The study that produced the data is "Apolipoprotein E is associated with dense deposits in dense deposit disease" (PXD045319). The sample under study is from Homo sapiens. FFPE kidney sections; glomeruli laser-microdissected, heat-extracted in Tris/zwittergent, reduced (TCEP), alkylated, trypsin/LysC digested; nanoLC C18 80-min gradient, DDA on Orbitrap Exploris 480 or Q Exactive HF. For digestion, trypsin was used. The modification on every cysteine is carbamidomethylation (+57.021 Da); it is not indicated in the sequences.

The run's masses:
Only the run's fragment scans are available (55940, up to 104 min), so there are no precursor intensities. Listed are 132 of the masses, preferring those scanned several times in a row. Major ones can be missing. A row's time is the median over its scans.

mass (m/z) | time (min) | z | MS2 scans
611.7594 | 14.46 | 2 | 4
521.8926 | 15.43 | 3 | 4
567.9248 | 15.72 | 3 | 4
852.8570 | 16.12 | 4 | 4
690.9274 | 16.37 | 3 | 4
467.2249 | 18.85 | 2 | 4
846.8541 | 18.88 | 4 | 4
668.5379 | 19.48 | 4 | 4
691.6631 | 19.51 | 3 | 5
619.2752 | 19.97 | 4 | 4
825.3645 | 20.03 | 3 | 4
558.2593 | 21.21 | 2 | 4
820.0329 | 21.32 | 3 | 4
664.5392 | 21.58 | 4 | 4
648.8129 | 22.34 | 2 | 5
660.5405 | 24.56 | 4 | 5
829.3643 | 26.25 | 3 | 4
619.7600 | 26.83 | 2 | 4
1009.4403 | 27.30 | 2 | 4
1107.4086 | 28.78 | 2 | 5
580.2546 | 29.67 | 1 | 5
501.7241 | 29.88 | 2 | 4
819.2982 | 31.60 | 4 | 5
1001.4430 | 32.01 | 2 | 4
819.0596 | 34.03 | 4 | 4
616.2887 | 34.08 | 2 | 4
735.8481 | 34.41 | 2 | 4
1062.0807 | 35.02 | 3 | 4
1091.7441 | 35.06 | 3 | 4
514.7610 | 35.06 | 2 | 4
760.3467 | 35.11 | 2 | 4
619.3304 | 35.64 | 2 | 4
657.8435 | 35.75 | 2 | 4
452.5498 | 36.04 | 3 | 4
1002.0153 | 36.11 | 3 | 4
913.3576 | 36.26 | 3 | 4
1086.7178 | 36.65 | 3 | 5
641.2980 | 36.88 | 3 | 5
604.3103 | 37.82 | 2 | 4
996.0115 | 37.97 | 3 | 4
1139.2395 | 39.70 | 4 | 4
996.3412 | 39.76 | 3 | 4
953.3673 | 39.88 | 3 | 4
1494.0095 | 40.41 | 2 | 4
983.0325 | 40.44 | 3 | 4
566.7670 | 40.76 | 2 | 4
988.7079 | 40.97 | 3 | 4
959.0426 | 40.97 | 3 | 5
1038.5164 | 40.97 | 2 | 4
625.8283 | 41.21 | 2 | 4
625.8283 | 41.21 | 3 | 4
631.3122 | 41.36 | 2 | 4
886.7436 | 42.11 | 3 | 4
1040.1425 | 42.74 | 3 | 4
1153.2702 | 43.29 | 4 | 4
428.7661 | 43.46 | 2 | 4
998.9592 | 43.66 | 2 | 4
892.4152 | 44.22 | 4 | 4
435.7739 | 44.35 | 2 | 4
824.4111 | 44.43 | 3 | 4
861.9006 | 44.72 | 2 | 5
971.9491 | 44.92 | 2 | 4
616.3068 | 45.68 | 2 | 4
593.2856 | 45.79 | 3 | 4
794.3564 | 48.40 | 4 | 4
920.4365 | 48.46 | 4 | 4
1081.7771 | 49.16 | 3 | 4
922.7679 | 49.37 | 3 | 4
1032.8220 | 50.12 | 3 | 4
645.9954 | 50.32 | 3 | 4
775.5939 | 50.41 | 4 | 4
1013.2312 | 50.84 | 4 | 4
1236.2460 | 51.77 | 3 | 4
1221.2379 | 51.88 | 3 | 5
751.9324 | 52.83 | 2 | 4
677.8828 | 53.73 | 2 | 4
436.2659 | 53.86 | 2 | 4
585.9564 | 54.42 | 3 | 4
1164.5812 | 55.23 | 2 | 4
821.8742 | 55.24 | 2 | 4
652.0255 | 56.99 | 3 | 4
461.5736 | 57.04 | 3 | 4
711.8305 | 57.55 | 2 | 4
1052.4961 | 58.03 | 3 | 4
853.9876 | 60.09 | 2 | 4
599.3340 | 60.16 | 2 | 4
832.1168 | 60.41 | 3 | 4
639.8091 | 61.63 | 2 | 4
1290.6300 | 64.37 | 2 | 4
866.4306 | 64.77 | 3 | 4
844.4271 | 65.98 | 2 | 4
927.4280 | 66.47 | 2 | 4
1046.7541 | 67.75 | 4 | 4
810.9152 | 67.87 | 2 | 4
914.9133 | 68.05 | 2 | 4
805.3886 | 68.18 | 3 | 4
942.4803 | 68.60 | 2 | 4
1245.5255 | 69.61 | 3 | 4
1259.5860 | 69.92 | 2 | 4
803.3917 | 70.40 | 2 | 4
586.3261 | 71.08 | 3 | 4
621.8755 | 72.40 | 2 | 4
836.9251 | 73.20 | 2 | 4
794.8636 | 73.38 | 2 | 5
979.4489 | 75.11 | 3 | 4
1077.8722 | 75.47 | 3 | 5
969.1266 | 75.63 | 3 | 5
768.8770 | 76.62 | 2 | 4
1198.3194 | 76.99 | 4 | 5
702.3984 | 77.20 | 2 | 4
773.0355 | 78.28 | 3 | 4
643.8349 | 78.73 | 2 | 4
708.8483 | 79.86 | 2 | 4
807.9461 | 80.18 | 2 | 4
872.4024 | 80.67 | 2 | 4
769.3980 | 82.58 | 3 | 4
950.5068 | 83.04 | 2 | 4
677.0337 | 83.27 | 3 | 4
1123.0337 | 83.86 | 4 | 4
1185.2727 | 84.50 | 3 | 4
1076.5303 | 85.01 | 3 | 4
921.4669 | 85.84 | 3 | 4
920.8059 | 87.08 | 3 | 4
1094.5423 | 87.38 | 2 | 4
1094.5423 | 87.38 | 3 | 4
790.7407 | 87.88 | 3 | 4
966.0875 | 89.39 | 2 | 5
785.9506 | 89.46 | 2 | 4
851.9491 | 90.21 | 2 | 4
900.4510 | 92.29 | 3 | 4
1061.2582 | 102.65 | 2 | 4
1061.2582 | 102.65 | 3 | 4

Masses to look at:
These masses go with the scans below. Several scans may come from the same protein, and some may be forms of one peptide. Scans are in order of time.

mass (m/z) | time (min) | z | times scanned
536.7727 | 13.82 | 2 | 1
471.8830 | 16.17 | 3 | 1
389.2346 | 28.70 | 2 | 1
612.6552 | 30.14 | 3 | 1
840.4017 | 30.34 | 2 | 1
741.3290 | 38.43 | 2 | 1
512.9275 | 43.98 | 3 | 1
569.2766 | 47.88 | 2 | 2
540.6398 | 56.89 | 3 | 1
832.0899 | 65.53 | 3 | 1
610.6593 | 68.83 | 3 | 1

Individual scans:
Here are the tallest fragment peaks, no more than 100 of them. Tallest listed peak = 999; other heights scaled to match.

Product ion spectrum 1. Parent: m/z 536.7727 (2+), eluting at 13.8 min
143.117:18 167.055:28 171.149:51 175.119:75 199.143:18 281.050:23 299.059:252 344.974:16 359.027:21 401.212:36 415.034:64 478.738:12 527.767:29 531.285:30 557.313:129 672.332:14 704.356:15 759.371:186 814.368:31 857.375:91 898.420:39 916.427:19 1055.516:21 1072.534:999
Matches: {"VVDSDRPER": "almost certain, 99%"}
Labelled peaks: 175.119 = y1 | 401.212 = y3 | 557.313 = y4 | 759.371 = y6 | 199.143 = b2 | 672.332 = b6 | 898.420 = b8 | 857.375 = y7-17 | 171.149 = a2 | 527.767 = prec-18^2 | 1072.534 = prec

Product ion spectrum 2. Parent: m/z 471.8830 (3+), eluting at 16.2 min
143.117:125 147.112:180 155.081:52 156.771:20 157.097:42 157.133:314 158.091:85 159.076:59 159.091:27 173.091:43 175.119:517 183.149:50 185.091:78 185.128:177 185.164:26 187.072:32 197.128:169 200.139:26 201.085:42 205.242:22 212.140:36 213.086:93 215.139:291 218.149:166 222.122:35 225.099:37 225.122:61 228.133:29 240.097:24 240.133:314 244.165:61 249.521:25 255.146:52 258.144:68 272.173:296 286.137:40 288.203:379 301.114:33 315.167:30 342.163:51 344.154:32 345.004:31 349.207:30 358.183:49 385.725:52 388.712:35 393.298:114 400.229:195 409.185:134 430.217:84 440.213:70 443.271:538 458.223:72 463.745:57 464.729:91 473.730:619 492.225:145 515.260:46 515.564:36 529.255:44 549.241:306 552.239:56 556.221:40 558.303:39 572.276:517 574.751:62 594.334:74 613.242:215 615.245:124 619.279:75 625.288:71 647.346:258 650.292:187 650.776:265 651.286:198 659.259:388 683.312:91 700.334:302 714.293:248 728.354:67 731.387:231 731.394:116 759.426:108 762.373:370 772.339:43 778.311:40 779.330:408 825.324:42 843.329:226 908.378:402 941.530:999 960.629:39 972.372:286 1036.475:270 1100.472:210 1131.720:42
Matches: {"LAEKEETGM[Oxidation]AM[Dioxidation]R": "highly likely, 85%"}
Labelled peaks: 175.119 = y1 | 409.185 = y3 | 556.221 = y4 | 613.242 = y5 | 714.293 = y6 | 843.329 = y7 | 972.372 = y8 | 1100.472 = y9 | 650.776 = y11^2 | 185.128 = b2 | 158.091 = y1-17 | 492.225 = y4-64 | 549.241 = y5-64 | 650.292 = y6-64 | 779.330 = y7-64 | 825.324 = y7-18 | 908.378 = y8-64 | 1036.475 = y9-64 | 342.163 = b6-17^2 | 157.133 = a2 | 458.223 = int(AEKE)

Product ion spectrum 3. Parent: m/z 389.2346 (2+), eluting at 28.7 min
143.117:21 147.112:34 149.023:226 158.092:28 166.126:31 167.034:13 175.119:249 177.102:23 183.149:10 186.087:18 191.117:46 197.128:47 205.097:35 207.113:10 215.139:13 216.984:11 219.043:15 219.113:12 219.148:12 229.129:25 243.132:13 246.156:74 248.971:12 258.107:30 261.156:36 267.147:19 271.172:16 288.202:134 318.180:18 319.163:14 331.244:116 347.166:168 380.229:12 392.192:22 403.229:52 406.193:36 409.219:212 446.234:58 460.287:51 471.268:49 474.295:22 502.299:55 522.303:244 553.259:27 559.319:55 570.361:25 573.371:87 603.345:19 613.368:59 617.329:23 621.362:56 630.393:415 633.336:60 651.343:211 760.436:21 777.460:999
Matches: {"FGLVVSR": "more likely than not, 80%"}
Labelled peaks: 175.119 = y1 | 460.287 = y4 | 573.371 = y5 | 630.393 = y6 | 205.097 = b2 | 318.180 = b3 | 603.345 = b6 | 158.092 = y1-17 | 613.368 = y6-17 | 177.102 = a2 | 380.229 = prec-18^2 | 777.460 = prec

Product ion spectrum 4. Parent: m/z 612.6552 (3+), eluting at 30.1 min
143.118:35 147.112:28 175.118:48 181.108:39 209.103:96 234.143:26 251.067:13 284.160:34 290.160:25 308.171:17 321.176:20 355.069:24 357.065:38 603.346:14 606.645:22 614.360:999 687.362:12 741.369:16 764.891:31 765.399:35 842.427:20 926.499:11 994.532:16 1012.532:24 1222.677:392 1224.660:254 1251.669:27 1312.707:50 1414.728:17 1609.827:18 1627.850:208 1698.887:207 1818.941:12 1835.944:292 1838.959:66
Matches: {"HAVSEGTK[Acetyl]AVTKYTSSK": "about even, 50%", "HAVSEGTKAVTK[Acetyl]YTSSK": "less likely, 35%"}
Labelled peaks (best match): 147.112 = y1 | 234.143 = y2 | 321.176 = y3 | 1312.707 = y12 | 764.891 = y14^2 | 1627.850 = y15 | 1698.887 = y16 | 209.103 = b2 | 308.171 = b3 | 1251.669 = b12 | 1414.728 = b13 | 1609.827 = y15-18 | 290.160 = b3-18 | 181.108 = a2 | 606.645 = prec-18^3 | 1835.944 = prec | 143.118 = immonium K(ac) | 765.399 = y14^2 isotope

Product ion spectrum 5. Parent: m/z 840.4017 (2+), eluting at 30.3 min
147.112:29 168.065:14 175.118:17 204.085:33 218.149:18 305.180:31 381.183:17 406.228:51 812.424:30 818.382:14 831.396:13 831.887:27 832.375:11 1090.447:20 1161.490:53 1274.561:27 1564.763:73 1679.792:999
Matches: {"DSQEEEK[Methyl]TEALTSAK": "about even, 45%", "DSQEE[Methyl]EKTEALTSAK": "less likely, 10%", "DSQEEE[Methyl]KTEALTSAK": "less likely, 10%", "DSQEEEKTE[Methyl]ALTSAK": "less likely, 10%"}
Labelled peaks (best match): 147.112 = y1 | 218.149 = y2 | 305.180 = y3 | 406.228 = y4 | 1564.763 = y14 | 1090.447 = b9 | 1161.490 = b10 | 1274.561 = b11 | 831.396 = prec-18^2 | 831.887 = prec-17^2 | 1679.792 = prec

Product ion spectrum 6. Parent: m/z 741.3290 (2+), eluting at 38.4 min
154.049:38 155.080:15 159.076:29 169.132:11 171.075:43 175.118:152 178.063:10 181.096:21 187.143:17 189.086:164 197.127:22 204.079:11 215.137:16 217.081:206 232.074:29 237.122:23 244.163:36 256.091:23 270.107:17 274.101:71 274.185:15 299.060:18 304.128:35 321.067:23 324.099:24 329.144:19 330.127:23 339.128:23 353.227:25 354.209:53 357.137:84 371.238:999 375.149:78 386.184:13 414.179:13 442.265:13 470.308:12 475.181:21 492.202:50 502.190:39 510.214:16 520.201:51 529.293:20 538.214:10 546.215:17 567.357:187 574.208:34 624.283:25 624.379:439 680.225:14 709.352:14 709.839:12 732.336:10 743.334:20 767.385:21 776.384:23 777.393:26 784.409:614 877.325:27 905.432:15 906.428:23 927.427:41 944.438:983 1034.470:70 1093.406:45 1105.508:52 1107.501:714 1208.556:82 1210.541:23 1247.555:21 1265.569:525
Matches: {"SEGTYCCGPVPVR": "almost certain, 99%"}
Labelled peaks: 175.118 = y1 | 274.185 = y2 | 371.238 = y3 | 470.308 = y4 | 567.357 = y5 | 624.379 = y6 | 784.409 = y7 | 944.438 = y8 | 1107.501 = y9 | 1208.556 = y10 | 1265.569 = y11 | 217.081 = b2 | 274.101 = b3 | 375.149 = b4 | 538.214 = b5 | 353.227 = y3-18 | 354.209 = y3-17 | 767.385 = y7-17 | 1247.555 = y11-18 | 624.283 = y11-18^2 | 256.091 = b3-18 | 357.137 = b4-18 | 520.201 = b5-18 | 680.225 = b6-18 | 1093.406 = b10-18 | 189.086 = a2 | 510.214 = a5 | 155.080 = int(GP) | 159.076 = int(GT) | 169.132 = int(PV-28) | 197.127 = int(PV) | 321.067 = int(CC) | 324.099 = int(YC) | 414.179 = int(CGPV)

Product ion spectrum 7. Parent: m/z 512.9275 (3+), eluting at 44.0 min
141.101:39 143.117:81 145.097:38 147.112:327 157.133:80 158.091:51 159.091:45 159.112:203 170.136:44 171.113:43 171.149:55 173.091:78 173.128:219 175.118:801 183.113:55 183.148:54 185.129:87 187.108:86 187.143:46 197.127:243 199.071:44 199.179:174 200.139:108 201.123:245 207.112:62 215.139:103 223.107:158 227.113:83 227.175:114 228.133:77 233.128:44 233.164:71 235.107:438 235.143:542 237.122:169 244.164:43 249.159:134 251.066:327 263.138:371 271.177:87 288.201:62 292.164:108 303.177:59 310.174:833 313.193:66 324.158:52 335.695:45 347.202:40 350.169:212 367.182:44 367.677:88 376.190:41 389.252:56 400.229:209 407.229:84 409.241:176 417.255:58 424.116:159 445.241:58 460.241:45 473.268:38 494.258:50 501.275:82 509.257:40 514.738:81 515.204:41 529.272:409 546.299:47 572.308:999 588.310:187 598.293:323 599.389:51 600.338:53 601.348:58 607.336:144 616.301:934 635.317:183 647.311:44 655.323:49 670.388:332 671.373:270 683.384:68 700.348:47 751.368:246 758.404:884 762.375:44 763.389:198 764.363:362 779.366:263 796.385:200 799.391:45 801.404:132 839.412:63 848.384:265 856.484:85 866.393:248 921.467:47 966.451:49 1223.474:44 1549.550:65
Matches: {"SRK[Formyl]ESYSVYVYK": "highly likely, 90%"}
Labelled peaks: 147.112 = y1 | 310.174 = y2 | 409.241 = y3 | 572.308 = y4 | 671.373 = y5 | 758.404 = y6 | 921.467 = y7 | 647.311 = y10^2 | 400.229 = b3 | 529.272 = b4 | 616.301 = b5 | 779.366 = b6 | 866.393 = b7 | 292.164 = y2-18 | 227.113 = b2-17 | 598.293 = b5-18 | 848.384 = b7-18 | 501.275 = a4 | 588.310 = a5 | 751.368 = a6 | 350.169 = int(YSV)

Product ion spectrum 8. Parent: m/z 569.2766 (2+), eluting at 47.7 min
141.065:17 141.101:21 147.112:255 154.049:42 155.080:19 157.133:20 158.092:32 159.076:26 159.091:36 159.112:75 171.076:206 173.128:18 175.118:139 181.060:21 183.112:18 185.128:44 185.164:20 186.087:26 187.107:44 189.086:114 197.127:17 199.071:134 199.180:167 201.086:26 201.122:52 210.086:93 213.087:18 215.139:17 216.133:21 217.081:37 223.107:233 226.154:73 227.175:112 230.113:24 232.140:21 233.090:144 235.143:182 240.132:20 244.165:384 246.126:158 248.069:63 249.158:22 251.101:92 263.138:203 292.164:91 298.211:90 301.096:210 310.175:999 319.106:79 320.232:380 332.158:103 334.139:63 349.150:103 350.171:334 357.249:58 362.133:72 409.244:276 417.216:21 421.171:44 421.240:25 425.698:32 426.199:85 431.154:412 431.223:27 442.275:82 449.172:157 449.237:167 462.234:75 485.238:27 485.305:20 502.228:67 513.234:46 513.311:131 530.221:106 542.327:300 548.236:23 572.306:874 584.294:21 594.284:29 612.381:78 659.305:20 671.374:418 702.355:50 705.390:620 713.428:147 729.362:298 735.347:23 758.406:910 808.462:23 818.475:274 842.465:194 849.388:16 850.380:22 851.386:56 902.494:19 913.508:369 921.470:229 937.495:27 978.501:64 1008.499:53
Relative to scan 7, this peptide measures about 399.22 Da lighter. The peaks in common include that scan's y1, y2, y3, y4, y5, y6 and y7. Moved by the same mass: scan 7's b5 to 217.081 (b2 here).
Matches: {"ESYSVYVYK": "almost certain, 99%"}
Labelled peaks: 147.112 = y1 | 310.175 = y2 | 409.244 = y3 | 572.306 = y4 | 671.374 = y5 | 758.406 = y6 | 921.470 = y7 | 1008.499 = y8 | 217.081 = b2 | 292.164 = y2-18 | 199.071 = b2-18 | 362.133 = b3-18 | 548.236 = b5-18 | 189.086 = a2 | 332.158 = int(YSV-18) | 350.171 = int(YSV) | 426.199 = int(YVY) | 449.237 = int(SVYV) | 513.234 = int(YSVY)

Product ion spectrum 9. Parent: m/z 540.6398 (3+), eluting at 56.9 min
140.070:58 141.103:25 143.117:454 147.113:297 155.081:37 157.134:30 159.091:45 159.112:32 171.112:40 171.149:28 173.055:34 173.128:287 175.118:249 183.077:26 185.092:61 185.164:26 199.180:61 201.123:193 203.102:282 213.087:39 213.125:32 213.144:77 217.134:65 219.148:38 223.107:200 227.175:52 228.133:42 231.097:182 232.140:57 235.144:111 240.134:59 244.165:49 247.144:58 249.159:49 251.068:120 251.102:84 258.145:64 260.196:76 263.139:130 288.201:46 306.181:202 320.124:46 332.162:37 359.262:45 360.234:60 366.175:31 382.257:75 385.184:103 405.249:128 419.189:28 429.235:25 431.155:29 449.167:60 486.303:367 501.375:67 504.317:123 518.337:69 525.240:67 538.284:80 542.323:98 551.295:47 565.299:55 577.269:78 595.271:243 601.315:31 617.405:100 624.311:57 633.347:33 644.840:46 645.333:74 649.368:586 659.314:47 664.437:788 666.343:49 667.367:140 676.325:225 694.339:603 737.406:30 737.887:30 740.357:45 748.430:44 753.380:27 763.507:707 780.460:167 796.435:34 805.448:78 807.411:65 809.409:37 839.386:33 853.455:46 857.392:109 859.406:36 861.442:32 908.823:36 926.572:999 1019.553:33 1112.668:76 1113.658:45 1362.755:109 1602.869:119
Matches: {"KESYSVYVYK[Methyl]VLK": "highly likely, 90%"}
Labelled peaks: 147.113 = y1 | 260.196 = y2 | 359.262 = y3 | 501.375 = y4 | 664.437 = y5 | 763.507 = y6 | 382.257 = y6^2 | 926.572 = y7 | 1112.668 = y9 | 1362.755 = y11 | 258.145 = b2 | 595.271 = b5 | 694.339 = b6 | 737.406 = b12^2 | 737.887 = y12-17^2 | 240.134 = b2-18 | 676.325 = b6-18 | 839.386 = b7-18 | 666.343 = a6 | 223.107 = int(SY-28) | 235.144 = int(VY-28) | 251.102 = int(SY) | 263.139 = int(VY) | 306.181 = int(YK[Methyl]) | 405.249 = int(VYK[Methyl]) | 504.317 = int(VYK[Methyl]V)

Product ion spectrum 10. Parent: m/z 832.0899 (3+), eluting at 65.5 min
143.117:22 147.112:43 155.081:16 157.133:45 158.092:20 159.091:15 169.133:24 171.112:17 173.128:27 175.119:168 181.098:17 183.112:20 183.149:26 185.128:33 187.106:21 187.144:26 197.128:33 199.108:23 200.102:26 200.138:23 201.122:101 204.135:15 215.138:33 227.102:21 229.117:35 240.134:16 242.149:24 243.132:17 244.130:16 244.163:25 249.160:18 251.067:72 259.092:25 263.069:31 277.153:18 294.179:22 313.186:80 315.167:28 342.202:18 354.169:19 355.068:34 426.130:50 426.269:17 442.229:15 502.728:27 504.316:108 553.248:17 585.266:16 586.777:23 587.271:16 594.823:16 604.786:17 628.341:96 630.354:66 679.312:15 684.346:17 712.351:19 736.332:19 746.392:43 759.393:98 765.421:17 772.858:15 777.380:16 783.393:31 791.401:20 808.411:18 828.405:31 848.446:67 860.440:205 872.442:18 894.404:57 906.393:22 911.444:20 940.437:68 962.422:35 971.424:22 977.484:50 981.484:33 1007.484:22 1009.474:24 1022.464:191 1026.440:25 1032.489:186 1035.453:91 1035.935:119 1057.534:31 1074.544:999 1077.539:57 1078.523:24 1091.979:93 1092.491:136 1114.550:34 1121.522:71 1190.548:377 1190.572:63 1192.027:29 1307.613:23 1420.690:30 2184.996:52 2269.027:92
Matches: {"M[Oxidation]DYPK[Methyl]QTQVSVLPEGGETPLFK": "highly likely, 85%"}
Labelled peaks: 147.112 = y1 | 294.179 = y2 | 204.135 = y3^2 | 504.316 = y4 | 848.446 = y8 | 977.484 = y9 | 1074.544 = y10 | 263.069 = b2 | 426.130 = b3 | 894.404 = b7 | 1022.464 = b8 | 1121.522 = b9 | 604.786 = b10^2 | 1307.613 = b11 | 1420.690 = b12 | 759.393 = b13^2 | 277.153 = y2-17 | 1057.534 = y10-17 | 502.728 = b8-18^2 | 1190.548 = b10-18 | 171.112 = int(TP-28) | 181.098 = int(TP-18) | 187.106 = int(VS) | 199.108 = int(TP) | 227.102 = int(PE) | 315.167 = int(QVS)

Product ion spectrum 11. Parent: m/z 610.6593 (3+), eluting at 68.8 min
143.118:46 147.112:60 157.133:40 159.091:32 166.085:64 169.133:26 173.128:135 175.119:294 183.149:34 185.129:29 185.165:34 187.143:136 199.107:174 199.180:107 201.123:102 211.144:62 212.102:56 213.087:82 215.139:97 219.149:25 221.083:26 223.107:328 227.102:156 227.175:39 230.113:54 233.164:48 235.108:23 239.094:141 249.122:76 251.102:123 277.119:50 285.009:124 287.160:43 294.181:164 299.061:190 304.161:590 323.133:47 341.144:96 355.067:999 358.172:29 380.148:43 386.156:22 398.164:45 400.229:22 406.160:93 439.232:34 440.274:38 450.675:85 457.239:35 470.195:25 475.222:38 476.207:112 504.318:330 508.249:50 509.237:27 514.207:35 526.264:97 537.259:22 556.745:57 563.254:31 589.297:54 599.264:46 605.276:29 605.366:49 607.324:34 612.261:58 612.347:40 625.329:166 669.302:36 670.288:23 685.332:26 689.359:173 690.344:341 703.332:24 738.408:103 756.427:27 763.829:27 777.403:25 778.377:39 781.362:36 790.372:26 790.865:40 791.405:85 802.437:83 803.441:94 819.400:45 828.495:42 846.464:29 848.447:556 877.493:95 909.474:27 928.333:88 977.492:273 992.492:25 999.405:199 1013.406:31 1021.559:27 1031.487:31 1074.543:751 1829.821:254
Against scan 10, the neutral mass is about 664.29 Da lighter. The peaks in common include scan 10's y1, y2, y4, y8, y9 and y10. Moved by the same mass: scan 10's b7 to 230.113 (b2 here), b8 to 358.172 (b3 here), b9 to 457.239 (b4 here).
Matches: {"QTQVSVLPEGGETPLFK": "almost certain, 99%"}
Labelled peaks: 147.112 = y1 | 294.181 = y2 | 504.318 = y4 | 605.366 = y5 | 848.447 = y8 | 977.492 = y9 | 1074.543 = y10 | 230.113 = b2 | 358.172 = b3 | 457.239 = b4 | 756.427 = b7 | 212.102 = b2-18 | 213.087 = b2-17 | 341.144 = b3-17 | 439.232 = b4-18 | 526.264 = b5-18 | 625.329 = b6-18 | 738.408 = b7-18

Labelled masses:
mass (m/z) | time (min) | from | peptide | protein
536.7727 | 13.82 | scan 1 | VVDSDRPER | CDH13
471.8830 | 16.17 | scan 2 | LAEKEETGM[Oxidation]AM[Dioxidation]R | TGM2
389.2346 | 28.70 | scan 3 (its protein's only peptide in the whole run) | FGLVVSR (uncertain) | IGDCC3, if the peptide is right (rests on one peptide)
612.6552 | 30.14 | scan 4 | HAVSEGTK[Acetyl]AVTKYTSSK (site uncertain) | H2BC5 (or a close relative)
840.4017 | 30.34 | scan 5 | DSQEEEK[Methyl]TEALTSAK (only a guess) | GSN, if the peptide is right
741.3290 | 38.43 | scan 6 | SEGTYCCGPVPVR | TGM2
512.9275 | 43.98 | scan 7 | SRK[Formyl]ESYSVYVYK | H2BC5 (or a close relative)
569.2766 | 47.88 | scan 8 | ESYSVYVYK | H2BC5 (or a close relative)
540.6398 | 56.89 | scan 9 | KESYSVYVYK[Methyl]VLK | H2BC5 (or a close relative)
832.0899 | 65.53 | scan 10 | M[Oxidation]DYPK[Methyl]QTQVSVLPEGGETPLFK | GSN
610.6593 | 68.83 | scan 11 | QTQVSVLPEGGETPLFK | GSN

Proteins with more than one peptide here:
- Scans 2 and 6: 2 peptides of Protein-glutamine gamma-glutamyltransferase 2 (TGM2, P21980). These scans cover residues 365-377 and 465-476 of its 687 residues.
- Scans 4, 7, 8 and 9: 4 peptides of Histone H2B type 1-D (H2BC5, P58876). These scans cover residues 33-47 and 110-126 of its 126 residues. Each could also come from a close relative.
- Scans 10 and 11: 2 peptides of Gelsolin (GSN, P06396). These scans cover residues 369-390 of its 782 residues. Scan 5 may belong here too.